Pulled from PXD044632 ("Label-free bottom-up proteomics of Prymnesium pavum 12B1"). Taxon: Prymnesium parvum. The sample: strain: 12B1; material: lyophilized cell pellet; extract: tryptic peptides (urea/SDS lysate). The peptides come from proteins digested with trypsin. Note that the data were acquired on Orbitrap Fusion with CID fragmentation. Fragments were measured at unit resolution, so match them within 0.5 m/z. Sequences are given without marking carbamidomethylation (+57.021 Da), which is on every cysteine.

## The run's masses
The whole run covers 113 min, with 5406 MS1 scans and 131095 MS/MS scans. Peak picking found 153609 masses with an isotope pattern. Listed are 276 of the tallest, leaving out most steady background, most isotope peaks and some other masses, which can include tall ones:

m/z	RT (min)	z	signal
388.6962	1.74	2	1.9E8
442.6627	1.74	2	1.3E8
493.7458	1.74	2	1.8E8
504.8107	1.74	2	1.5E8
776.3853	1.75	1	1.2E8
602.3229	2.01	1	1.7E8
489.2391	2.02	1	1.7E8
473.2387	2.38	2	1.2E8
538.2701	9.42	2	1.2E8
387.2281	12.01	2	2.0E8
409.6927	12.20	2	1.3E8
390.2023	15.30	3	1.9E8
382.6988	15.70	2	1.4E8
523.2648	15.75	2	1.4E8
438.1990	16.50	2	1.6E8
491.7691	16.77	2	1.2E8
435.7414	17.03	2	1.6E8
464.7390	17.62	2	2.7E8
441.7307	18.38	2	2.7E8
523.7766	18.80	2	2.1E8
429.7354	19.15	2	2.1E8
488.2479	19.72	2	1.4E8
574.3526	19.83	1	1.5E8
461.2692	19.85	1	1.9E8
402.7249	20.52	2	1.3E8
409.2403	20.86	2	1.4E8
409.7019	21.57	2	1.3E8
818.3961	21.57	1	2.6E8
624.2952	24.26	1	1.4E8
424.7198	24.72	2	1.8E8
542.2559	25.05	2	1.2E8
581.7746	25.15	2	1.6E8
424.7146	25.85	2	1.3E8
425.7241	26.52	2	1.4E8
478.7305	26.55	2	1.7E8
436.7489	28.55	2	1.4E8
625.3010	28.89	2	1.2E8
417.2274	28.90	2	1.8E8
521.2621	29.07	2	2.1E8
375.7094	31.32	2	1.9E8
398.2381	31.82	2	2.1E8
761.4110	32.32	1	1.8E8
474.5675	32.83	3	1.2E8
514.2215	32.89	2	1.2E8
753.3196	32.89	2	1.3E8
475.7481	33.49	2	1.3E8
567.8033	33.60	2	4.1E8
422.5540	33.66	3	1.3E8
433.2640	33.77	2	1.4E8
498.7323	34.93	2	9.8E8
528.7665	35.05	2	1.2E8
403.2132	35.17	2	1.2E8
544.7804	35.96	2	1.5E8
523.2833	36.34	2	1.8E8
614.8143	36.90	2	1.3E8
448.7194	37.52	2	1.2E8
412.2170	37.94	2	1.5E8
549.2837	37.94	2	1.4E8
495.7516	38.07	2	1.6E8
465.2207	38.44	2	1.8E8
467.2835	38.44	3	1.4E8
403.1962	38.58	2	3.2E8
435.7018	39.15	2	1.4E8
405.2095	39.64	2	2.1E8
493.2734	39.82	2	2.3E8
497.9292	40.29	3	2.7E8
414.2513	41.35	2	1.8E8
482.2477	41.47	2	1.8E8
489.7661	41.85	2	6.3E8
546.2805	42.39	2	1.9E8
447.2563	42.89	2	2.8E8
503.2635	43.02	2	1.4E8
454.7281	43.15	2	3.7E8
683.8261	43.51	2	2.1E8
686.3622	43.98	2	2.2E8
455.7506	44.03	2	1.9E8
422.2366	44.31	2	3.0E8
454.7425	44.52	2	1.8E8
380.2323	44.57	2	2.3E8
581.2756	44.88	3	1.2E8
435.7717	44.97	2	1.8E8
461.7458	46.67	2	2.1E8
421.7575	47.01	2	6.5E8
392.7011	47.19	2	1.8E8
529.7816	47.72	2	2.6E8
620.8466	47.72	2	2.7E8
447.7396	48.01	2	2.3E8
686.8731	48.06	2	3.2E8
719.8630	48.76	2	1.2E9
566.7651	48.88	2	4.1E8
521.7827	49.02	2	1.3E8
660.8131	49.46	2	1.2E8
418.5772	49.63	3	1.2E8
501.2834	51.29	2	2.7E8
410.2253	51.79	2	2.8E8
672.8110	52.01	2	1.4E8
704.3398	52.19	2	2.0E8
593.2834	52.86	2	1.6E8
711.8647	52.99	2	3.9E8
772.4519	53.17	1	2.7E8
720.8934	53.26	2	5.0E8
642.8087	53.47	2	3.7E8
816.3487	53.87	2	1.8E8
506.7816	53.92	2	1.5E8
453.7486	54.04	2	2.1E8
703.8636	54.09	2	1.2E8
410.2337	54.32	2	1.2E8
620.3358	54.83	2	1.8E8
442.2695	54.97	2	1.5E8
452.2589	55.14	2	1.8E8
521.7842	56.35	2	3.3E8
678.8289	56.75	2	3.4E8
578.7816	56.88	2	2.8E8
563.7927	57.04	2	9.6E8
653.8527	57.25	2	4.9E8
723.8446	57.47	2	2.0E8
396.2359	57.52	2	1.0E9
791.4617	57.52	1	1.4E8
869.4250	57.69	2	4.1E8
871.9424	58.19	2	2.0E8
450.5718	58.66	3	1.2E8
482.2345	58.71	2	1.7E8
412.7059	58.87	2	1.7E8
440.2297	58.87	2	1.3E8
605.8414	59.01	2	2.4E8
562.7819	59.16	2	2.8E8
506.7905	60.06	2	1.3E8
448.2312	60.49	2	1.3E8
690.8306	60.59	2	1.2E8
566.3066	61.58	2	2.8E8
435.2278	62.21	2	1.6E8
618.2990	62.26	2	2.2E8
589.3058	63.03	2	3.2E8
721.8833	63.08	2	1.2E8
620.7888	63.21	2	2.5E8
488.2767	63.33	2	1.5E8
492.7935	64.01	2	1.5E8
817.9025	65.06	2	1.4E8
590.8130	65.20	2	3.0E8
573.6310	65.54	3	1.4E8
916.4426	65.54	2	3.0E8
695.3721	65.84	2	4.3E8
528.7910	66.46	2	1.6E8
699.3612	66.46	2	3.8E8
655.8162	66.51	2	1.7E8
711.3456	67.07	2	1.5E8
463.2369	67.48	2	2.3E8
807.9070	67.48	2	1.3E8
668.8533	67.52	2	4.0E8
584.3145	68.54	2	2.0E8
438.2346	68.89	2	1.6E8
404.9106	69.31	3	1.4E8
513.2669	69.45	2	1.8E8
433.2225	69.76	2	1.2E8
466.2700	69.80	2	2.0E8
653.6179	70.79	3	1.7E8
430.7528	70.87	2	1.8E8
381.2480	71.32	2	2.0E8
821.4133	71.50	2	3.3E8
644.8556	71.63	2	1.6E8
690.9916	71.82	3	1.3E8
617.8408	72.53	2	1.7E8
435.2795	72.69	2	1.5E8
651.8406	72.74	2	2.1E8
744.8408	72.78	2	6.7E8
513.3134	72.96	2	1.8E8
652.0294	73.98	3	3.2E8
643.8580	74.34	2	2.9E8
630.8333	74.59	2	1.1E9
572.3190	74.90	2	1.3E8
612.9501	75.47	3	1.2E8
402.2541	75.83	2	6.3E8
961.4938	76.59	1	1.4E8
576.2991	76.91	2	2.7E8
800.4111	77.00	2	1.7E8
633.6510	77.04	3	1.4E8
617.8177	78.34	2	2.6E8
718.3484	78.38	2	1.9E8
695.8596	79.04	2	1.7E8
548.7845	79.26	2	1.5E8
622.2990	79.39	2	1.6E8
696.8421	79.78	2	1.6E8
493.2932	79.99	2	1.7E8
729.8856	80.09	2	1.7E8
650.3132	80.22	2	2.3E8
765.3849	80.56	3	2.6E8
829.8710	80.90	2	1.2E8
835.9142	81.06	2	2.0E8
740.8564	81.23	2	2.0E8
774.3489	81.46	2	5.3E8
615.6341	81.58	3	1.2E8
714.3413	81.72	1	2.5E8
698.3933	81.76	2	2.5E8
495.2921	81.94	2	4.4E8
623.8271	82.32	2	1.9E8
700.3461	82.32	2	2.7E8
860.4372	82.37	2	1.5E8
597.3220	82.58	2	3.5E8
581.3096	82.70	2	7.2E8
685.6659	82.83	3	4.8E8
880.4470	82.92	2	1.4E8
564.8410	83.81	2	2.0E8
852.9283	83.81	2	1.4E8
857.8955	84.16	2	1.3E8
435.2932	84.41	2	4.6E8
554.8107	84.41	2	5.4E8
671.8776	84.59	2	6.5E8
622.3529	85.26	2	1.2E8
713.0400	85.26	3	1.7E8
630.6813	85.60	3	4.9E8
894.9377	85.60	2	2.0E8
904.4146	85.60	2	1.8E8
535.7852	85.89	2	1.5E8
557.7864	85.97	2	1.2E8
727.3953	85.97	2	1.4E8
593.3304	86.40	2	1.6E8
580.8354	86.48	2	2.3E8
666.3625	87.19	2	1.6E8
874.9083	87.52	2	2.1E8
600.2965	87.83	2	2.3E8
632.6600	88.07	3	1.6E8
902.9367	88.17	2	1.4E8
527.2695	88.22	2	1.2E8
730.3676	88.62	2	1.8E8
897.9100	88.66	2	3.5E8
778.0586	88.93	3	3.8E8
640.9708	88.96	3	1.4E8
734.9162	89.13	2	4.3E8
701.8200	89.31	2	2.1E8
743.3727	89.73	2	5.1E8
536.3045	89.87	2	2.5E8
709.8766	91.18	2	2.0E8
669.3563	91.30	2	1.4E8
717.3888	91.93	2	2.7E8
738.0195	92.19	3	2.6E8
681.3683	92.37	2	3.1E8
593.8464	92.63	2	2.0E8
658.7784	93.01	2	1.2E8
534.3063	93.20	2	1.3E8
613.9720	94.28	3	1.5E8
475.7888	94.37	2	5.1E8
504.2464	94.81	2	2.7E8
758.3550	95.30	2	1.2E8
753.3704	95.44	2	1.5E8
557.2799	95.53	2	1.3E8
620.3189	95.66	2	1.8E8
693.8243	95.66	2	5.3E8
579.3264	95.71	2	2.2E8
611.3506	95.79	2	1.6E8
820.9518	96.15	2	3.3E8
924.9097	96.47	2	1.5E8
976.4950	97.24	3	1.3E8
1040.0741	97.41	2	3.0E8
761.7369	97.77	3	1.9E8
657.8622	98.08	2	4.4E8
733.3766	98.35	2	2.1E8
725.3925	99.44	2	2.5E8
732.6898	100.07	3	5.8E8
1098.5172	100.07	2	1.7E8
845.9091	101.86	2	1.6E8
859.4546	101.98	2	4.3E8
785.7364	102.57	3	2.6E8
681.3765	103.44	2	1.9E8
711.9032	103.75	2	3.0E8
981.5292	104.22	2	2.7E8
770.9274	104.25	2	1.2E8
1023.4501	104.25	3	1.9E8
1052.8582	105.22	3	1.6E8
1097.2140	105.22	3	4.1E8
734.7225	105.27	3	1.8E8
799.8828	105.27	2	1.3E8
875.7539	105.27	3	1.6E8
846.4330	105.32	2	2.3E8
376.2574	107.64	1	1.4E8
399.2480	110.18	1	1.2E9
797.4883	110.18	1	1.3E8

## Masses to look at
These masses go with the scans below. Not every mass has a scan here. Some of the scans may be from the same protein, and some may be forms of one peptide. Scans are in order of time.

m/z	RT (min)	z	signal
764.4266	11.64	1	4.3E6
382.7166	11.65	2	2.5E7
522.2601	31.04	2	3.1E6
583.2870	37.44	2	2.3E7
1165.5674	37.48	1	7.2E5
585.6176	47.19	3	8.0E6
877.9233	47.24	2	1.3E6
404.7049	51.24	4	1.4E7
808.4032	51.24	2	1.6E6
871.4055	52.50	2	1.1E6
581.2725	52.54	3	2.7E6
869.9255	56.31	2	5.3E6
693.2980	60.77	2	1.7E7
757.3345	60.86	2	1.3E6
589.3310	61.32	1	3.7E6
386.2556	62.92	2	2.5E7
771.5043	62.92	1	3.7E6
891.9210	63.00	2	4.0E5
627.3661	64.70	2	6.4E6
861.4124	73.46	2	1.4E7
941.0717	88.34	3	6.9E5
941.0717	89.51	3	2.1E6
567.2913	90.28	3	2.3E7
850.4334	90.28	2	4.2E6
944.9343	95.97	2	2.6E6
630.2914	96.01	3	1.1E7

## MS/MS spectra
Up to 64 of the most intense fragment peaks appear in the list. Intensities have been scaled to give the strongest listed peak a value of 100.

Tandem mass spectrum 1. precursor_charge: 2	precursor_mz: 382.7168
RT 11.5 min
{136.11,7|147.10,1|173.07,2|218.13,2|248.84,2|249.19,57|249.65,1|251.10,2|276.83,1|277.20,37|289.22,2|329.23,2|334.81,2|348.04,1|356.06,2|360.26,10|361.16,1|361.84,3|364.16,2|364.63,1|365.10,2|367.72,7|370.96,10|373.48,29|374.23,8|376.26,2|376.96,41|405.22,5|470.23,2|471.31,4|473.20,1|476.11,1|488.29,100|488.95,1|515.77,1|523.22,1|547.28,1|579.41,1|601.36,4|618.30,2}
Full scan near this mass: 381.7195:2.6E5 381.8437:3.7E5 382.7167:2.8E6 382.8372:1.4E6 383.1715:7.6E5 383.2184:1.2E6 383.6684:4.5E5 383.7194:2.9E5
Ion assignments: y2 = 218.13 | y4 = 360.26 | y5 = 488.29 | b2 = 277.20 | b3 = 405.22 | y5-H2O = 470.23 | y5-NH3 = 471.31 | a2 = 249.19 | parent-H2O^2 = 373.48 | y4 13C = 361.16
First choice: YIQAAAK
Probability: 99%
Could also be: none found

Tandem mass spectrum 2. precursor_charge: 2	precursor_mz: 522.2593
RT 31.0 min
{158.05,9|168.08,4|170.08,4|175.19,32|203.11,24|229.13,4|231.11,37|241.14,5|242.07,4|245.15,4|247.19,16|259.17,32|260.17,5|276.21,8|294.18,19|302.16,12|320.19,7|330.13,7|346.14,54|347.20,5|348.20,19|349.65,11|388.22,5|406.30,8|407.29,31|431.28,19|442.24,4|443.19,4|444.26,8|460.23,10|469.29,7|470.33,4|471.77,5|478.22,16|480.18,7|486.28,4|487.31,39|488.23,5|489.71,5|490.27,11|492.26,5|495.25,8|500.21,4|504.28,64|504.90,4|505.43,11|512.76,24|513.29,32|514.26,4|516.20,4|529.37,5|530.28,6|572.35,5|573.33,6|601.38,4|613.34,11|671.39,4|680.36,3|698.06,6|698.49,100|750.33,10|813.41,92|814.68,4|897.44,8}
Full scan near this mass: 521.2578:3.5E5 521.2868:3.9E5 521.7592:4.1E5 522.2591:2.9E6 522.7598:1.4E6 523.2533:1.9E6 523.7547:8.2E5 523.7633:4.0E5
Ion assignments: y2 = 294.18 | y3 = 431.28 | y4 = 530.28 | y5 = 601.38 | y6 = 698.49 | y6^2 = 349.65 | y7 = 813.41 | y7^2 = 407.29 | y8^2 = 471.77 | b2 = 231.11 | b3 = 346.14 | b4 = 443.19 | b6 = 613.34 | b7 = 750.33 | b8 = 897.44 | y2-H2O = 276.21 | y6-H2O = 680.36 | a2 = 203.11 | a5 = 486.28 | parent-H2O^2 = 513.29
First choice: TEDPAVHFK
Probability: 99%
Could also be: none found

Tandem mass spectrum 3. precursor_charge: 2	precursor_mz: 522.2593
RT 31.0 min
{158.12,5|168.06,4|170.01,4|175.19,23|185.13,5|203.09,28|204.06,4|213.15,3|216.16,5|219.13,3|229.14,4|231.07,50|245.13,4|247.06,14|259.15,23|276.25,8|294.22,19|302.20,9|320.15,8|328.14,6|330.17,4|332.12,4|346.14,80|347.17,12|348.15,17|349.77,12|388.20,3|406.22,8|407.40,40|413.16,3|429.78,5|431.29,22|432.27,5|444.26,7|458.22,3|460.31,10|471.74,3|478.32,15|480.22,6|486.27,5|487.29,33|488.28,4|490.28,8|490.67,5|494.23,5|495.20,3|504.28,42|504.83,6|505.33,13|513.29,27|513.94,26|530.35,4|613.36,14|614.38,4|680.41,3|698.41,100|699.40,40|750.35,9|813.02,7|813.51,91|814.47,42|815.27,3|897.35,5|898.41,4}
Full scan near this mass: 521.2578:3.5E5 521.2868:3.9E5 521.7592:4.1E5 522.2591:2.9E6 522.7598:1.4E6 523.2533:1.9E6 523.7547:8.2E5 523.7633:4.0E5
The same precursor as scan 2 and at about the same time. Recurring here: that scan's y2, y3, y4, y6, y6^2, y7, y7^2 and y8^2.
Ion assignments: y2 = 294.22 | y3 = 431.29 | y4 = 530.35 | y6 = 698.41 | y6^2 = 349.77 | y7 = 813.51 | y7^2 = 407.40 | y8^2 = 471.74 | b2 = 231.07 | b3 = 346.14 | b6 = 613.36 | b7 = 750.35 | b8 = 897.35 | y2-H2O = 276.25 | y3-H2O = 413.16 | y6-H2O = 680.41 | b2-H2O = 213.15 | b3-H2O = 328.14 | a2 = 203.09 | a5 = 486.27 | y3 13C = 432.27 | b6 13C = 614.38 | y6 13C = 699.40 | y7 13C = 814.47
First choice: TEDPAVHFK
Probability: 99%
Could also be: none found

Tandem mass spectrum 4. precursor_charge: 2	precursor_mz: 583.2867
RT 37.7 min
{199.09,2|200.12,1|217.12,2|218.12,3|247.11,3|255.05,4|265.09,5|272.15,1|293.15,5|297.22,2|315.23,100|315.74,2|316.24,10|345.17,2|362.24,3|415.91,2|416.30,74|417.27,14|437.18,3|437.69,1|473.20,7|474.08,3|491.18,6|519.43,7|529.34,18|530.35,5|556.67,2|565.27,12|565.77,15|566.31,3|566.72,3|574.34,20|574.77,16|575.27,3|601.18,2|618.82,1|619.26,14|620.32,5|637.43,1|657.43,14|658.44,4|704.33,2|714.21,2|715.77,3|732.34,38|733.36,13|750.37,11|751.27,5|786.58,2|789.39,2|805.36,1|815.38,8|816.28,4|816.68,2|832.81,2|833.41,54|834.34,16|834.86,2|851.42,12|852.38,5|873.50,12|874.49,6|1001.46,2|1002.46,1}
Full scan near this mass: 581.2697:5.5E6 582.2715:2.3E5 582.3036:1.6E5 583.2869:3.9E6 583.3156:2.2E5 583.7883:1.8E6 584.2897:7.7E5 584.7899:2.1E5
Ion assignments: y2 = 218.12 | y3 = 315.23 | y4 = 416.30 | y5 = 529.34 | y6 = 657.43 | y7 = 786.58 | y8 = 873.50 | y8^2 = 437.18 | b2 = 293.15 | b6 = 750.37 | b7 = 851.42 | b3-H2O = 362.24 | b4-H2O = 491.18 | b5-H2O = 619.26 | b6-H2O = 732.34 | b7-H2O = 833.41 | b9-H2O = 1001.46 | parent-H2O^2 = 574.34 | y4 13C = 417.27 | y5 13C = 530.35 | y6 13C = 658.44 | b6 13C = 751.27 | b7 13C = 852.38 | y8 13C = 874.49
First choice: EYSEQLTPAK
Probability: 99%
Could also be: none found

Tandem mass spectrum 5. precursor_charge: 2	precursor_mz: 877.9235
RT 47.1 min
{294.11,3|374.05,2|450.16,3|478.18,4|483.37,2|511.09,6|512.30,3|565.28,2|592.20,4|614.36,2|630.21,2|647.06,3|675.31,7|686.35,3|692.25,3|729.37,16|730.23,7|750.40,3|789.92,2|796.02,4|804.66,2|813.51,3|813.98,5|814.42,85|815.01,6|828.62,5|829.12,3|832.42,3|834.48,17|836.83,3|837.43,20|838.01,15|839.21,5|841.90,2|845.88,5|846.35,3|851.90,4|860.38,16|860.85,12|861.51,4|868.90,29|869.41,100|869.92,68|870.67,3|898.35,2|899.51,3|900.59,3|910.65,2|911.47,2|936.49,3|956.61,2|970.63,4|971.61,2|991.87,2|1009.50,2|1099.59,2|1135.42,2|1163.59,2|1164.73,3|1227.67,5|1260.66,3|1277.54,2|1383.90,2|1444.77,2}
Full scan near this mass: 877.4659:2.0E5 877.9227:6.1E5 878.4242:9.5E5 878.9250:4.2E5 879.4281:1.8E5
Ion assignments: y2 = 294.11 | y4 = 478.18 | y5 = 592.20 | y6 = 729.37 | y7 = 828.62 | y9 = 970.63 | y10 = 1099.59 | y11 = 1227.67 | y11^2 = 614.36 | y15^2 = 813.98 | b11 = 1163.59 | b12 = 1277.54 | b5-NH3 = 511.09 | b10-NH3 = 1009.50 | b12-NH3 = 1260.66 | b14-NH3 = 1444.77 | parent-H2O^2 = 869.41 | y6 13C = 730.23 | y9 13C = 971.61
First choice: QNEGVQEAAVHNALM[Oxidation]K
Probability: 99%
Could also be: none found

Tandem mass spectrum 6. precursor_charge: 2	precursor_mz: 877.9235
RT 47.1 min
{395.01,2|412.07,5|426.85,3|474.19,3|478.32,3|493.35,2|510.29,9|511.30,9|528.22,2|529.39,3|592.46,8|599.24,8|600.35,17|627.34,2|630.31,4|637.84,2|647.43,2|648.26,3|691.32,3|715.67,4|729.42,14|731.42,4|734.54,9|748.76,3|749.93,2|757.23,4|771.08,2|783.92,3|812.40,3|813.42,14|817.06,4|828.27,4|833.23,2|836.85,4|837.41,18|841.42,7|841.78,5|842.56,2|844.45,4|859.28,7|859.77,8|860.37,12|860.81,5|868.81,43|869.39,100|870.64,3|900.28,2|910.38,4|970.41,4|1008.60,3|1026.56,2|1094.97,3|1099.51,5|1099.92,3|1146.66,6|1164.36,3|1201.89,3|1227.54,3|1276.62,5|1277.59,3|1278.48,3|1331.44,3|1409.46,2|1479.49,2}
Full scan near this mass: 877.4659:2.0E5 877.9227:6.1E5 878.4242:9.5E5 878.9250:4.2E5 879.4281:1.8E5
Same precursor as scan 5 and at about the same time. Shared peaks include scan 5's y4, y5, y6, y9, y10 and y11.
Ion assignments: y4 = 478.32 | y5 = 592.46 | y6 = 729.42 | y9 = 970.41 | y10 = 1099.51 | y11 = 1227.54 | b5 = 528.22 | b10 = 1026.56 | b4-NH3 = 412.07 | b5-H2O = 510.29 | b9-NH3 = 910.38 | b10-H2O = 1008.60 | b11-NH3 = 1146.66 | parent-H2O^2 = 869.39
First choice: QNEGVQEAAVHNALM[Oxidation]K
Probability: 99%
Could also be: none found

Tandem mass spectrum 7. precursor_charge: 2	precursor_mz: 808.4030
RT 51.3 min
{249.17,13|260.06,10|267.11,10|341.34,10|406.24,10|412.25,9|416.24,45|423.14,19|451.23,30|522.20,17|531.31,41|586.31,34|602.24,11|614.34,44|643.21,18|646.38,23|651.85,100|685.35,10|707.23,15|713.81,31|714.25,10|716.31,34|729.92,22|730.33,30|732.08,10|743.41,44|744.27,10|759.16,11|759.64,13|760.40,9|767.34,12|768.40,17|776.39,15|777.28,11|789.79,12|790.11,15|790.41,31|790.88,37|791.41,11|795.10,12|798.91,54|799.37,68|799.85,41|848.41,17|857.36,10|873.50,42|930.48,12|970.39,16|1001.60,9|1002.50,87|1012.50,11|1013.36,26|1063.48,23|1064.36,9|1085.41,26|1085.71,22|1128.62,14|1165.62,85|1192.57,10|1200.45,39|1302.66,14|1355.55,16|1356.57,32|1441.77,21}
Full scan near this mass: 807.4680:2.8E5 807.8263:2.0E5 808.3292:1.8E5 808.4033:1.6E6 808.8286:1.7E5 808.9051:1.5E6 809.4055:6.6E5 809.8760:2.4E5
Ion assignments: y3 = 416.24 | y4 = 531.31 | y5 = 646.38 | y7 = 873.50 | y8 = 1002.50 | y9 = 1165.62 | y10 = 1302.66 | y10^2 = 651.85 | y11^2 = 716.31 | b4 = 451.23 | b5 = 614.34 | b6 = 743.41 | b7 = 857.36 | b8 = 970.39 | b9 = 1085.41 | b10 = 1200.45 | b12 = 1441.77 | a4 = 423.14 | a5 = 586.31 | parent-H2O^2 = 799.37 | b6 13C = 744.27
First choice: ALEHYENIDDLKR
Probability: 99%
Could also be: none found

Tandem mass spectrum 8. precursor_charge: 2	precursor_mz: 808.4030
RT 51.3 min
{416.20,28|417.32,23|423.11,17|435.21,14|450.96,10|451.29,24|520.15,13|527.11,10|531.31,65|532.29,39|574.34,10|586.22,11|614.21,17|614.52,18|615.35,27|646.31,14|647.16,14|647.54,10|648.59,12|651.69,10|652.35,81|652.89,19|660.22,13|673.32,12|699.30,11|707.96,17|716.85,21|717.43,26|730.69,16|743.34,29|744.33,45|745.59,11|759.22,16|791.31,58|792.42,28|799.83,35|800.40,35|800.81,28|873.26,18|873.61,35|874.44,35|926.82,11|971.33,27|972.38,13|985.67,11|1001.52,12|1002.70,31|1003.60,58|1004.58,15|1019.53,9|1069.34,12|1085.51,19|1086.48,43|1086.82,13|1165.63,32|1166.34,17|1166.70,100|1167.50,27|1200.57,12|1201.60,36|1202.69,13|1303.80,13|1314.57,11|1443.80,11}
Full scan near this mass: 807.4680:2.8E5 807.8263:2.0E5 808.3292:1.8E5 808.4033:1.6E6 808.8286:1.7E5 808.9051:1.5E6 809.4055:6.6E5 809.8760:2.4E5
The same precursor as scan 7 and at about the same time. Shared peaks include that scan's b9, b10, y3, y4, y5, y7, y8 and y9.
Ion assignments: y3 = 416.20 | y4 = 531.31 | y5 = 646.31 | y7 = 873.61 | y8 = 1002.70 | y9 = 1165.63 | b4 = 451.29 | b5 = 614.21 | b6 = 743.34 | b9 = 1085.51 | b10 = 1200.57 | parent-H2O^2 = 799.83
First choice: ALEHYENIDDLKR
Probability: 99%
Could also be: none found

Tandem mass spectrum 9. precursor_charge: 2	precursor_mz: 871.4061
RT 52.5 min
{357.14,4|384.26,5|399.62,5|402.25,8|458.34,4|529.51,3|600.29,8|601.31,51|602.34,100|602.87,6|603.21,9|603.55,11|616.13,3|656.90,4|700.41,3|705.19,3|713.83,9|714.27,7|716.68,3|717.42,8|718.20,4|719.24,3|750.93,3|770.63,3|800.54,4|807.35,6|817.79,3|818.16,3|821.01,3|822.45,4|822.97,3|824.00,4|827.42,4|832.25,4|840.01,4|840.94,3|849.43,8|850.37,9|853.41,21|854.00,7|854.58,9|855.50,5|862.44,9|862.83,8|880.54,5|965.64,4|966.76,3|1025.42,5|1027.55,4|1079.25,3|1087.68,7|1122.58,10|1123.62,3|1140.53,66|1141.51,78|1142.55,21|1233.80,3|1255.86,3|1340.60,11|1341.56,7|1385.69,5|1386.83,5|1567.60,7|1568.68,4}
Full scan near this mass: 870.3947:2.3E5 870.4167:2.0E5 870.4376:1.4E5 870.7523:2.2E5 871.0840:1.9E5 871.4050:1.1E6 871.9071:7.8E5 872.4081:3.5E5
Ion assignments: y3 = 402.25 | y5 = 602.34 | y6 = 717.42 | y7 = 880.54 | y8 = 1027.55 | y9 = 1141.51 | y11 = 1385.69 | b3 = 357.14 | b5 = 601.31 | b8 = 1025.42 | b9 = 1140.53 | b11 = 1340.60 | b13 = 1567.60 | y3-H2O = 384.26 | y6-NH3 = 700.41 | b9-H2O = 1122.58 | a4 = 458.34 | y9 13C = 1142.55 | b11 13C = 1341.56 | y11 13C = 1386.83 | b13 13C = 1568.68
First choice: VTREDNFYDAEQVR
Probability: 99%
Could also be: none found

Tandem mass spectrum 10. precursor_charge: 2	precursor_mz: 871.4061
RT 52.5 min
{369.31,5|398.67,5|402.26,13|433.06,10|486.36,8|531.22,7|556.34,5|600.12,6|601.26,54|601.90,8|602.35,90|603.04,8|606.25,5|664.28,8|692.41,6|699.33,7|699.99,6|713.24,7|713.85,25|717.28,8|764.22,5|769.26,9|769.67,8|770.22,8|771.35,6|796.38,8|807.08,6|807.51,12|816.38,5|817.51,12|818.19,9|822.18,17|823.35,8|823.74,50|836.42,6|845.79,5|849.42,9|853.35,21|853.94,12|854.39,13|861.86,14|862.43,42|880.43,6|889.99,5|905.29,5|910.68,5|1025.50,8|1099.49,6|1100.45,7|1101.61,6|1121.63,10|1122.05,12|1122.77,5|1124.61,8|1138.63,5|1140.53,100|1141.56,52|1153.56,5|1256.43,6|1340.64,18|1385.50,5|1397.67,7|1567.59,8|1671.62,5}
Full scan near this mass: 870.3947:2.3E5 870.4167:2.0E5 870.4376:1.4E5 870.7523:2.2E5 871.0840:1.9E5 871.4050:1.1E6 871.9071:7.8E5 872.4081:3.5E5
Same precursor as scan 9 and at about the same time. The peaks in common include scan 9's b11, b13, y3, y5, y6, y7, y9 and y11.
Ion assignments: y3 = 402.26 | y4 = 531.22 | y5 = 602.35 | y6 = 717.28 | y7 = 880.43 | y9 = 1141.56 | y11 = 1385.50 | y13^2 = 822.18 | b4 = 486.36 | b5 = 601.26 | b8 = 1025.50 | b9 = 1140.53 | b10^2 = 606.25 | b11 = 1340.64 | b13 = 1567.59 | y6-H2O = 699.33 | y9-NH3 = 1124.61
First choice: VTREDNFYDAEQVR
Probability: 99%
Could also be: none found

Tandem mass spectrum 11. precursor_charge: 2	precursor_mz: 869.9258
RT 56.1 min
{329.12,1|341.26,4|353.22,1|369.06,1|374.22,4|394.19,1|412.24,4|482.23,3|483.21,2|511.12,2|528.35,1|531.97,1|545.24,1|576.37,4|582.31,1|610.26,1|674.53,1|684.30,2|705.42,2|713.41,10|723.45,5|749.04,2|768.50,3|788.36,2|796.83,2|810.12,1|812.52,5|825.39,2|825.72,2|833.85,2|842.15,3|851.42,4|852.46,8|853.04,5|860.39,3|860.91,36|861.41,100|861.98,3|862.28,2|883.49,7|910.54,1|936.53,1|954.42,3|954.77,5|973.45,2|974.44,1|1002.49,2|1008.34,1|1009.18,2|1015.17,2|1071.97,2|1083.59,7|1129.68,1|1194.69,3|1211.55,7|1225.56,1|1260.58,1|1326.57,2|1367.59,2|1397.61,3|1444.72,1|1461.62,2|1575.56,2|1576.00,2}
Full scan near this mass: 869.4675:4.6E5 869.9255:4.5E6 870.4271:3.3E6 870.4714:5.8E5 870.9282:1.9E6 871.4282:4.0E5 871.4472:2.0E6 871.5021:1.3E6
Relative to scan 5, this peptide measures about 16.00 Da lighter. Moved by the same mass: scan 5's y5 to 576.37, y6 to 713.41, y7 to 812.52, y9 to 954.42, y10 to 1083.59.
Ion assignments: y5 = 576.37 | y6 = 713.41 | y7 = 812.52 | y8 = 883.49 | y9 = 954.42 | y10 = 1083.59 | y11 = 1211.55 | y3-NH3 = 374.22 | y11-NH3 = 1194.69 | b4-NH3 = 412.24 | b5-NH3 = 511.12 | b7-NH3 = 768.50 | parent-H2O^2 = 861.41
First choice: QNEGVQEAAVHNALMK
Probability: 99%
Could also be: none found

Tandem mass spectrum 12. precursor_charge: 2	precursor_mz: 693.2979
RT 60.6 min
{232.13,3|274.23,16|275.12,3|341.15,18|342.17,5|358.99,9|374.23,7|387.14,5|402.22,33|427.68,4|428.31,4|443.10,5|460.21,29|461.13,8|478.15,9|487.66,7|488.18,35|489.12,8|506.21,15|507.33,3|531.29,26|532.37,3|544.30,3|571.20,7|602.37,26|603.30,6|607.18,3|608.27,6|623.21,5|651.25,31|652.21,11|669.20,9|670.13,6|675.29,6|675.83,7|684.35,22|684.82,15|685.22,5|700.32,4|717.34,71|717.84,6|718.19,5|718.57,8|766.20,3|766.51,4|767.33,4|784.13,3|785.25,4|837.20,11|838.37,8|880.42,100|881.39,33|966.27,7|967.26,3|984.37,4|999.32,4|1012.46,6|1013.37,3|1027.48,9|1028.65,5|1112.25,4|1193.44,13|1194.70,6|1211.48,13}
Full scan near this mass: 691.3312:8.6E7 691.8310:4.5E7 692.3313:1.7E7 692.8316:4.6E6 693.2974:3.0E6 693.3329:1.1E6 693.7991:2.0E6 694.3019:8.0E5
Compared with scan 9, this peptide measures about 356.22 Da lighter. Recurring here: that scan's y3, y5, y6, y7 and y8. Shifted by that mass: scan 9's b8 to 669.20 (b5 here), b9 to 784.13 (b6 here), b11 to 984.37 (b8 here), b13 to 1211.48 (b10 here).
Ion assignments: y2 = 274.23 | y3 = 402.22 | y4 = 531.29 | y5 = 602.37 | y6 = 717.34 | y7 = 880.42 | y8 = 1027.48 | b3 = 358.99 | b4 = 506.21 | b5 = 669.20 | b6 = 784.13 | b8 = 984.37 | b10 = 1211.48 | y6-NH3 = 700.32 | b3-H2O = 341.15 | b4-H2O = 488.18 | b5-H2O = 651.25 | b6-H2O = 766.20 | b7-H2O = 837.20 | b8-H2O = 966.27 | b10-H2O = 1193.44 | a4 = 478.15 | parent-H2O^2 = 684.35 | b4 13C = 507.33 | y4 13C = 532.37 | y5 13C = 603.30 | y7 13C = 881.39 | y8 13C = 1028.65
First choice: EDNFYDAEQVR
Probability: 99%
Could also be: none found

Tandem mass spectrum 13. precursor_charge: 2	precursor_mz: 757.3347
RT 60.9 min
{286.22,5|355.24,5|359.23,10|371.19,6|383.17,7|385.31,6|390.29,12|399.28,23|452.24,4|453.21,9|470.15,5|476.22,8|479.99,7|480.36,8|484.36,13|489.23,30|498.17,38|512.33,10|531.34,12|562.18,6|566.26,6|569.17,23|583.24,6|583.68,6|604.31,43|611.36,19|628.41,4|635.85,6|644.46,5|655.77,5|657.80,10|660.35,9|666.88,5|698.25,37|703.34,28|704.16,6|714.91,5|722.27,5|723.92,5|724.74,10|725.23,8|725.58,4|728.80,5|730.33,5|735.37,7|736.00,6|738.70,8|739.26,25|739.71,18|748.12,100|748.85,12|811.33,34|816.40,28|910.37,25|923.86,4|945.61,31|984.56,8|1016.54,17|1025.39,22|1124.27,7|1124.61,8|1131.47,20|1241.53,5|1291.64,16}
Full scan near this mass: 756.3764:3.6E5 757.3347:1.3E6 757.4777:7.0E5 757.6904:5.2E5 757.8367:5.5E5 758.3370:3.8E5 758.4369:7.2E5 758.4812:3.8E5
Ion assignments: y3 = 390.29 | y4 = 489.23 | y5 = 604.31 | y6 = 703.34 | y7 = 816.40 | y8 = 945.61 | y9 = 1016.54 | y10 = 1131.47 | y10^2 = 566.26 | y11 = 1291.64 | y12^2 = 714.91 | b3 = 383.17 | b4 = 498.17 | b5 = 569.17 | b6 = 698.25 | b7 = 811.33 | b8 = 910.37 | b9 = 1025.39 | b10 = 1124.61 | b4-H2O = 479.99 | a3 = 355.24 | a4 = 470.15 | parent-H2O^2 = 748.12 | y6 13C = 704.16
First choice: [Formyl]-GHCDAELVDVTNR
Probability: 85%
Could also be: none found

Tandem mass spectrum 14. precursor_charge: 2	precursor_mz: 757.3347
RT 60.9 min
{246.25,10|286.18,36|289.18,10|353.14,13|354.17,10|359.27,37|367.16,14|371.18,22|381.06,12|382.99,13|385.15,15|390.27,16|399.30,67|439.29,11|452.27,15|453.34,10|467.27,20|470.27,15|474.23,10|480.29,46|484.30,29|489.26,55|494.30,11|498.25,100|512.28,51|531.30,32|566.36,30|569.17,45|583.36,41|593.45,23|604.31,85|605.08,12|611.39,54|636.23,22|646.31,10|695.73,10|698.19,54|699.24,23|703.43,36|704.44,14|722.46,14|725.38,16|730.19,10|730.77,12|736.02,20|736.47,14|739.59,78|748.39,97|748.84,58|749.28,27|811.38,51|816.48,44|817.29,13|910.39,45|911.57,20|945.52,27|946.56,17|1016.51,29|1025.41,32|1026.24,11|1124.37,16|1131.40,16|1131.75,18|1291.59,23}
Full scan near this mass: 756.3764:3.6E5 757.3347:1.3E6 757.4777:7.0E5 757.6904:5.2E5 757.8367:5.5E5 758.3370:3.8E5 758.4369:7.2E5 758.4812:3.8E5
The same precursor as scan 13 and at about the same time. The peaks in common include that scan's y4, y5, y6, y7, y8, y9, y10^2 and y11.
Ion assignments: y2 = 289.18 | y3 = 390.27 | y4 = 489.26 | y5 = 604.31 | y6 = 703.43 | y7 = 816.48 | y8 = 945.52 | y9 = 1016.51 | y10^2 = 566.36 | y11 = 1291.59 | y11^2 = 646.31 | b3 = 382.99 | b4 = 498.25 | b5 = 569.17 | b6 = 698.19 | b7 = 811.38 | b8 = 910.39 | b9 = 1025.41 | b10 = 1124.37 | parent-H2O^2 = 748.39 | b6 13C = 699.24 | y6 13C = 704.44 | y7 13C = 817.29 | b8 13C = 911.57 | y8 13C = 946.56 | b9 13C = 1026.24
First choice: [Formyl]-GHCDAELVDVTNR
Probability: 85%
Could also be: none found

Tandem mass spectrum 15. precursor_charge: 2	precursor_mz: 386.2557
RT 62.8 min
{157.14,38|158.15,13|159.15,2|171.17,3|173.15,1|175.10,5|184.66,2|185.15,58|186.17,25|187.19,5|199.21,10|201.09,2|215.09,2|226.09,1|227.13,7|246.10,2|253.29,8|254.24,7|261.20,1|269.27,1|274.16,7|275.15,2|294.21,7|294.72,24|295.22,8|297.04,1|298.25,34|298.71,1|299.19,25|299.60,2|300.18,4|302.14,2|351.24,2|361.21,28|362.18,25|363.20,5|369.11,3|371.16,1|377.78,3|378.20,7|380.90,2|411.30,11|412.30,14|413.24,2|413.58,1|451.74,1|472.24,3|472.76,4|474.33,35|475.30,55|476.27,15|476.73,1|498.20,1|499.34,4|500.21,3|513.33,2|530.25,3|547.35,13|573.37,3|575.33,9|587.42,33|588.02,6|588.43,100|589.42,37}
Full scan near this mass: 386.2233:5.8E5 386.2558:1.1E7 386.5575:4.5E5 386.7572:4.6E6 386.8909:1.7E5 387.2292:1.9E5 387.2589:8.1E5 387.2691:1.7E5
Ion assignments: y1 = 175.10 | y2 = 274.16 | y3 = 361.21 | y4 = 474.33 | y5 = 587.42 | y5^2 = 294.21 | b2 = 185.15 | b3 = 298.25 | b4 = 411.30 | a2 or y1-H2O = 157.14
First choice: ALILSVR
Probability: 95%
Could also be: none found

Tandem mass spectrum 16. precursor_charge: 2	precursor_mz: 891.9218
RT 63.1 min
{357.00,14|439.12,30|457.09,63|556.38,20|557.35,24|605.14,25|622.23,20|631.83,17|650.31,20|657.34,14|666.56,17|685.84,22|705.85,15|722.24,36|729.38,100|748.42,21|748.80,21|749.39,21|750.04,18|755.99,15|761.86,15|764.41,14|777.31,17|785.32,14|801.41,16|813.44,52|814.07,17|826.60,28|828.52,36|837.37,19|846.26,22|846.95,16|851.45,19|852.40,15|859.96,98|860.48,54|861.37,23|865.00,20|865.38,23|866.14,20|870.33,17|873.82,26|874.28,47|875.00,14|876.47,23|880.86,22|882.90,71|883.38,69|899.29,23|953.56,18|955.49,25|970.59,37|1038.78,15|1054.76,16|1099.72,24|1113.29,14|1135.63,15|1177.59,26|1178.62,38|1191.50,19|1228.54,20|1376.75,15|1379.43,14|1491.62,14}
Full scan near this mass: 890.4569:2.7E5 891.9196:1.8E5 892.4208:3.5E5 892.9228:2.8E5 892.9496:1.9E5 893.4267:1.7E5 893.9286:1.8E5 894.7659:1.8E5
Against scan 5, the neutral mass is about 28.00 Da heavier. Recurring here: scan 5's y6, y7, y9, y10 and y15^2. Moved by the same mass: scan 5's b11 to 1191.50.
Ion assignments: y6 = 729.38 | y7 = 828.52 | y9 = 970.59 | y10 = 1099.72 | y15^2 = 814.07 | b4 = 457.09 | b5 = 556.38 | b7 = 813.44 | b9 = 955.49 | b11 = 1191.50 | b13 = 1376.75 | y9-NH3 = 953.56 | a7 = 785.32 | parent-H2O^2 = 882.90
First choice: [Formyl]-QNEGVQEAAVHNALM[Oxidation]K
Probability: 90%
Could also be: none found

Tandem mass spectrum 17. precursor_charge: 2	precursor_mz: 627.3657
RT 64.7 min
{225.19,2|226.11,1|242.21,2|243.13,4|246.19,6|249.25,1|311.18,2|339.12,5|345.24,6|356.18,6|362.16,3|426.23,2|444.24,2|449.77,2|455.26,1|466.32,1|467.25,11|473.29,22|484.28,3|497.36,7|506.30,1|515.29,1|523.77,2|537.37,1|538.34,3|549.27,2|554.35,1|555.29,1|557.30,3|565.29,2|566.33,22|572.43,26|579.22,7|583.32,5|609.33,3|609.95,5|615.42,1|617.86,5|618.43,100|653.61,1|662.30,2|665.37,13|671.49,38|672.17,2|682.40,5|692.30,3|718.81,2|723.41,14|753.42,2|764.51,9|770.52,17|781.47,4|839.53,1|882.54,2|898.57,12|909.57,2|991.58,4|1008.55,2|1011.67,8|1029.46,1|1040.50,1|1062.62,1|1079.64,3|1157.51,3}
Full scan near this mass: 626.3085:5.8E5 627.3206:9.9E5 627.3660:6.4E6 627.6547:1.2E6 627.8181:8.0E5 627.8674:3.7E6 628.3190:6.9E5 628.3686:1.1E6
Ion assignments: y2 = 246.19 | y3 = 345.24 | y4 = 473.29 | y5 = 572.43 | y6 = 671.49 | y7 = 770.52 | y8 = 898.57 | y8^2 = 449.77 | y9 = 1011.67 | b2 = 243.13 | b3 = 356.18 | b4 = 484.28 | b5 = 583.32 | b6 = 682.40 | b7 = 781.47 | b8 = 909.57 | b9 = 1008.55 | b10 = 1079.64 | b3-NH3 = 339.12 | b4-NH3 = 467.25 | b5-H2O = 565.29 | b5-NH3 = 566.33 | b6-NH3 = 665.37 | b7-NH3 = 764.51 | b9-NH3 = 991.58 | parent-H2O^2 = 618.43
First choice: QNLQVVVQVAR
Probability: 99%
Could also be: none found

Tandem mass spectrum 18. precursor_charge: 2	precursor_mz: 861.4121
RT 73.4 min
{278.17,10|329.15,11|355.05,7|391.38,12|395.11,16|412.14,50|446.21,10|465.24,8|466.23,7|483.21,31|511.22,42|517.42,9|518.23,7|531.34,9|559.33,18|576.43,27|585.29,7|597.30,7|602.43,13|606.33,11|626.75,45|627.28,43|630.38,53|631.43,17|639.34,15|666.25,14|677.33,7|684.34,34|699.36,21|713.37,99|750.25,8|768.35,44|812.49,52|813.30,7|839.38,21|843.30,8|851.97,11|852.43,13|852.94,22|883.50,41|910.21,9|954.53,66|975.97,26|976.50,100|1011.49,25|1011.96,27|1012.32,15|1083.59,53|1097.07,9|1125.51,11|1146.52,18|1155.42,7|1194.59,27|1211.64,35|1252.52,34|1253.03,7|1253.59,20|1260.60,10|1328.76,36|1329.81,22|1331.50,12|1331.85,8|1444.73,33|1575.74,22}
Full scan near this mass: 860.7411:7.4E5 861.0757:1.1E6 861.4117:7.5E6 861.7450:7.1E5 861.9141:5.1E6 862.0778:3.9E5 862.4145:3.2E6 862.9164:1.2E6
Compared with scan 11, this peptide measures about 17.03 Da lighter. Shared peaks include that scan's y5, y6, y7, y8, y9, y10 and y11.
Ion assignments: y2 = 278.17 | y3 = 391.38 | y5 = 576.43 | y6 = 713.37 | y7 = 812.49 | y8 = 883.50 | y9 = 954.53 | y10 = 1083.59 | y11 = 1211.64 | y11^2 = 606.33 | y13^2 = 684.34 | b3 = 355.05 | b4 = 412.14 | b5 = 511.22 | b6 = 639.34 | b7 = 768.35 | b8 = 839.38 | b11 = 1146.52 | b12 = 1260.60 | b13 = 1331.50 | b14 = 1444.73 | b15 = 1575.74 | y5-NH3 = 559.33 | y11-NH3 = 1194.59 | y11-H2O^2 = 597.30 | b4-NH3 = 395.11 | b7-H2O = 750.25 | a5 = 483.21 | parent-H2O^2 = 852.43 | y7 13C = 813.30
First choice: [Gln->pyro-Glu]-QNEGVQEAAVHNALMK
Probability: 99%
Could also be: none found

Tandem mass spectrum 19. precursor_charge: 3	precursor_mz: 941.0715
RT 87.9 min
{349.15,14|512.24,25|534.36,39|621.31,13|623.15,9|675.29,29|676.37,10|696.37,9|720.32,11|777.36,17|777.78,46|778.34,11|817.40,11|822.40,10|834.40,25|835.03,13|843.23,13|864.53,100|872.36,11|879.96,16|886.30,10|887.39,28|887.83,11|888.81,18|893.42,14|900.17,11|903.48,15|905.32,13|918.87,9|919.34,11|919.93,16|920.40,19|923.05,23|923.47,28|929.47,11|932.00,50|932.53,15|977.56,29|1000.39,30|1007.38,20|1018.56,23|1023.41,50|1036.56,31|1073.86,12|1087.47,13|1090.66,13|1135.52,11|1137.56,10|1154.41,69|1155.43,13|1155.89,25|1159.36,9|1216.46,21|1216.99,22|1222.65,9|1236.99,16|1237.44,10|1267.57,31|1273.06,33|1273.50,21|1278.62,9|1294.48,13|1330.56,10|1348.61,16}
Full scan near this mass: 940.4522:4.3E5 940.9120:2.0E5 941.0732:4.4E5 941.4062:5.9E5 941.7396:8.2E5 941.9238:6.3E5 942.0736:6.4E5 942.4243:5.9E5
Ion assignments: y3 = 349.15 | y4 = 512.24 | y5 = 675.29 | y6 = 822.40 | y8 = 1023.41 | y9 = 1154.41 | y10 = 1267.57 | y14^2 = 893.42 | y19^2 = 1216.99 | y20^2 = 1273.06 | b8 = 1036.56 | b11^2 = 696.37 | b12^2 = 777.78 | b13^2 = 834.40 | b14^2 = 900.17 | b16^2 = 1000.39 | b19^2 = 1236.99 | b20^2 = 1294.48 | y7-NH3 = 919.34 | y5 13C = 676.37
First choice: IYIDM[Oxidation]NNRPEEYLMSNM[Oxidation]YYDSK
Probability: 95%
Could also be: none found

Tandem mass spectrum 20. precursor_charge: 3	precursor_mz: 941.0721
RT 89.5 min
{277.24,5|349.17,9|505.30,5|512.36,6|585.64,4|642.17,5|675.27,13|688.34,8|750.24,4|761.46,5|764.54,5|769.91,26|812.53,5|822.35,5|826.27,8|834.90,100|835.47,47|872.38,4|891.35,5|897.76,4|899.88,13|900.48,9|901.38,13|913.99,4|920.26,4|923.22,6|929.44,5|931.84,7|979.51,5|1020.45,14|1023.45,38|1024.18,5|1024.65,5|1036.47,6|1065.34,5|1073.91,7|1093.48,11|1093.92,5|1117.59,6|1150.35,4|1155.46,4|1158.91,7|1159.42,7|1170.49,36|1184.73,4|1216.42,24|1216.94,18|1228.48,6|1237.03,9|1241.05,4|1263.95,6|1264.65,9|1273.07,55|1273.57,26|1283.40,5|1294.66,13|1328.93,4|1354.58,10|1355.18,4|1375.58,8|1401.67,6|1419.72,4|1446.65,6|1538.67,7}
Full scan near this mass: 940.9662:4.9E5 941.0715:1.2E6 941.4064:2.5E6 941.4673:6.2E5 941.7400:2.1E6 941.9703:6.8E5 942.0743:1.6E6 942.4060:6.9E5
Same precursor as scan 19, but 2 min later. A modification may sit on another residue here, which would move the fragments between the two sites. Shared peaks include scan 19's b14^2, b19^2, b20^2, y3, y5, y6, y8 and y20^2.
Ion assignments: y3 = 349.17 | y5 = 675.27 | y6 = 822.35 | y8 = 1023.45 | y9 = 1170.49 | y10 = 1283.40 | y11 = 1446.65 | y14^2 = 901.38 | y15^2 = 979.51 | y16^2 = 1036.47 | y17^2 = 1093.48 | y18^2 = 1158.91 | y19^2 = 1216.42 | y20^2 = 1273.07 | y21^2 = 1354.58 | b2 = 277.24 | b4 = 505.30 | b6 = 750.24 | b8 = 1020.45 | b9 = 1117.59 | b11 = 1375.58 | b11^2 = 688.34 | b12 = 1538.67 | b12^2 = 769.91 | b14^2 = 899.88 | b17^2 = 1073.91 | b18^2 = 1155.46 | b19^2 = 1237.03 | b20^2 = 1294.66
First choice: IYIDMNNRPEEYLM[Oxidation]SNM[Oxidation]YYDSK
Probability: 99%
Could also be: none found

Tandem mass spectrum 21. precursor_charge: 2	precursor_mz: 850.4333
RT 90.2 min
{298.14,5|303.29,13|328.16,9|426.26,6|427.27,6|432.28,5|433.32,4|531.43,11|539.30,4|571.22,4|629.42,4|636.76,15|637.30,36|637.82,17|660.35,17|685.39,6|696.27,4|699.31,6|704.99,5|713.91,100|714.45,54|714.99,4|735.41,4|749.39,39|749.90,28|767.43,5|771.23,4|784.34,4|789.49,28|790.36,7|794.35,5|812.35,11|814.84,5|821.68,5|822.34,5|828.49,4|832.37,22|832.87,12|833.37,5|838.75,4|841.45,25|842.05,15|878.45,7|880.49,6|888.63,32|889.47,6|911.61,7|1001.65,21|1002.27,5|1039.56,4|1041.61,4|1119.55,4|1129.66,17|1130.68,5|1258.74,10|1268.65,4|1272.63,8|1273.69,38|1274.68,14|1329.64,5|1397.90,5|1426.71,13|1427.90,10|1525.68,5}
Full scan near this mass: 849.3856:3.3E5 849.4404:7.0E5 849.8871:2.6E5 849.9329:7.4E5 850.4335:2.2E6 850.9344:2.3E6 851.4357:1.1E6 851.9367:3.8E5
Ion assignments: y2 = 303.29 | y3 = 432.28 | y4 = 531.43 | y5 = 660.35 | y6 = 789.49 | y7 = 888.63 | y8 = 1001.65 | y9 = 1129.66 | y10 = 1258.74 | y11 = 1329.64 | y12 = 1426.71 | y12^2 = 713.91 | y13^2 = 749.39 | b6 = 571.22 | b7 = 699.31 | b8 = 812.35 | b9 = 911.61 | b12 = 1268.65 | b14 = 1525.68 | parent-H2O^2 = 841.45 | y6 13C = 790.36 | y7 13C = 889.47 | y9 13C = 1130.68 | y12 13C = 1427.90
First choice: AMAPAEQLVEEVEKR
Probability: 99%
Could also be: none found

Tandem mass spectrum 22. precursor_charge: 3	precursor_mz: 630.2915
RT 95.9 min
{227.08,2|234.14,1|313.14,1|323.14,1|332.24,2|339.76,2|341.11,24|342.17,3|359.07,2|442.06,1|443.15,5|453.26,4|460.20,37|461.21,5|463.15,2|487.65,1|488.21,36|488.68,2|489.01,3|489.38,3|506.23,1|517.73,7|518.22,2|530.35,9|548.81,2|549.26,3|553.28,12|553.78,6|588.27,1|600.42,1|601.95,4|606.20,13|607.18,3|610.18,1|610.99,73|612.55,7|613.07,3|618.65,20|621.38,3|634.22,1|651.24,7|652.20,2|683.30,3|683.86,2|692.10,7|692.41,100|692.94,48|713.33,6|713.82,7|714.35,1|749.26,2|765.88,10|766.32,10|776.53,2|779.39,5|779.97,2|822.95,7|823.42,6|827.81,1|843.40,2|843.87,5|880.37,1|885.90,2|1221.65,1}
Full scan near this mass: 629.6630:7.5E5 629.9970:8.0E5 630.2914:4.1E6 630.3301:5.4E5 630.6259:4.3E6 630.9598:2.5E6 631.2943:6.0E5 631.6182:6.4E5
Ion assignments: y7^2 = 453.26 | y8^2 = 517.73 | y9^2 = 553.28 | y10^2 = 610.99 | y11^2 = 692.41 | y12^2 = 765.88 | y13^2 = 822.95 | b10^2 = 606.20 | y10-H2O^2 = 601.95 | y11-H2O^2 = 683.30 | b3-H2O = 341.11 | b4-H2O = 488.21 | b5-H2O = 651.24 | b5-H2O 13C = 652.20
First choice: EDNFYDAEQVRDFLK
Probability: 99%
Could also be: none found

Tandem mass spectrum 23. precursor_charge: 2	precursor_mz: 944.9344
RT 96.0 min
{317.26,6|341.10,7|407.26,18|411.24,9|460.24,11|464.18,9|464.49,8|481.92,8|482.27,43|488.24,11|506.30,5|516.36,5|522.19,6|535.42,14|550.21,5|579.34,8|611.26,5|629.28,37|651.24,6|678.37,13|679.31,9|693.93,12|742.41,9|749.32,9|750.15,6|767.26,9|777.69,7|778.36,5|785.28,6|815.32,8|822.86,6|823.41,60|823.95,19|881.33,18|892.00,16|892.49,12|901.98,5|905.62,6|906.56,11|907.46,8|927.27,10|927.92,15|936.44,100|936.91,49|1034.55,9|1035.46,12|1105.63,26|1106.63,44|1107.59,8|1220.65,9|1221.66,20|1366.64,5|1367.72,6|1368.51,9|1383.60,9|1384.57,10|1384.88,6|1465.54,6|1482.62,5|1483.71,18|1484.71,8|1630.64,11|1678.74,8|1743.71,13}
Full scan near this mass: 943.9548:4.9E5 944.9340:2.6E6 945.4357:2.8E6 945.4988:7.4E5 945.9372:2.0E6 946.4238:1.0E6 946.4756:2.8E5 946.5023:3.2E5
Relative to scan 12, this peptide measures about 503.27 Da heavier. Shared peaks include scan 12's b4. Moved by the same mass: that scan's y2 to 777.69 (y6 here), y3 to 905.62 (y7 here), y4 to 1034.55 (y8 here), y5 to 1105.63 (y9 here), y6 to 1220.65 (y10 here).
Ion assignments: y3 = 407.26 | y4 = 522.19 | y5 = 678.37 | y6 = 777.69 | y7 = 905.62 | y8 = 1034.55 | y9 = 1105.63 | y10 = 1220.65 | y11 = 1383.60 | y13^2 = 822.86 | b4 = 506.30 | b11 = 1367.72 | b12 = 1482.62 | b13^2 = 815.32 | y11-NH3 = 1366.64 | b3-H2O = 341.10 | b4-H2O = 488.24 | b5-H2O = 651.24 | b6-NH3 = 767.26 | b12-NH3 = 1465.54 | parent-NH3^2 = 936.91 | y11 13C = 1384.57
First choice: EDNFYDAEQVRDFLK
Probability: 99%
Could also be: none found

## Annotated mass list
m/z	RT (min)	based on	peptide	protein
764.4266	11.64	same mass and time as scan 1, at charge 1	YIQAAAK	Clathrin heavy chain (A0AB34J4Q6)
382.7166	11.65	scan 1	YIQAAAK	Clathrin heavy chain (A0AB34J4Q6)
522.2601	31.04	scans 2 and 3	TEDPAVHFK	Clathrin heavy chain (A0AB34J4Q6)
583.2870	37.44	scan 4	EYSEQLTPAK	Clathrin heavy chain (A0AB34J4Q6)
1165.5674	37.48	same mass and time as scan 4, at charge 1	EYSEQLTPAK	Clathrin heavy chain (A0AB34J4Q6)
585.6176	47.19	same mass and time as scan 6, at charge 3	QNEGVQEAAVHNALM[Oxidation]K	Clathrin heavy chain (A0AB34J4Q6)
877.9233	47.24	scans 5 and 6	QNEGVQEAAVHNALM[Oxidation]K	Clathrin heavy chain (A0AB34J4Q6)
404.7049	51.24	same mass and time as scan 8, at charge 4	ALEHYENIDDLKR	Clathrin heavy chain (A0AB34J4Q6)
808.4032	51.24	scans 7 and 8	ALEHYENIDDLKR	Clathrin heavy chain (A0AB34J4Q6)
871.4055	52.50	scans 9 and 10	VTREDNFYDAEQVR	Clathrin heavy chain (A0AB34J4Q6)
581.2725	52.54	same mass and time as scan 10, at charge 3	VTREDNFYDAEQVR	Clathrin heavy chain (A0AB34J4Q6)
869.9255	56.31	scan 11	QNEGVQEAAVHNALMK	Clathrin heavy chain (A0AB34J4Q6)
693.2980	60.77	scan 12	EDNFYDAEQVR	Clathrin heavy chain (A0AB34J4Q6)
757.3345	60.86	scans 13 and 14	[Formyl]-GHCDAELVDVTNR	Clathrin heavy chain (A0AB34J4Q6)
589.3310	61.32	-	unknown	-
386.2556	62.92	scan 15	ALILSVR	Clathrin heavy chain (A0AB34J4Q6)
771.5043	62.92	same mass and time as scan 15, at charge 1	ALILSVR	Clathrin heavy chain (A0AB34J4Q6)
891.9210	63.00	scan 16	[Formyl]-QNEGVQEAAVHNALM[Oxidation]K	Clathrin heavy chain (A0AB34J4Q6)
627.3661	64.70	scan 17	QNLQVVVQVAR	Clathrin heavy chain (A0AB34J4Q6)
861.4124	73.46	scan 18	[Gln->pyro-Glu]-QNEGVQEAAVHNALMK	Clathrin heavy chain (A0AB34J4Q6)
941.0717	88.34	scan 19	IYIDM[Oxidation]NNRPEEYLMSNM[Oxidation]YYDSK	Clathrin heavy chain (A0AB34J4Q6)
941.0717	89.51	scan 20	IYIDMNNRPEEYLM[Oxidation]SNM[Oxidation]YYDSK	Clathrin heavy chain (A0AB34J4Q6)
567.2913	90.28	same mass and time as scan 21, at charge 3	AMAPAEQLVEEVEKR	Clathrin heavy chain (A0AB34J4Q6)
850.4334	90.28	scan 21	AMAPAEQLVEEVEKR	Clathrin heavy chain (A0AB34J4Q6)
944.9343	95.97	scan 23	EDNFYDAEQVRDFLK	Clathrin heavy chain (A0AB34J4Q6)
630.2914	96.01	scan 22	EDNFYDAEQVRDFLK	Clathrin heavy chain (A0AB34J4Q6)

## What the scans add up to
- Scans 1, 2, 3, 4, 5, 6, 7, 8, 9, 10, 11, 12, 13, 14, 15, 16, 17, 18, 19, 20, 21, 22 and 23: 13 peptides of Clathrin heavy chain (AB1Y20_005212, A0AB34J4Q6). These scans cover residues 27-39, 78-98, 123-138, 148-165, 232-253, 267-304 and 325-337 of its 1069 residues.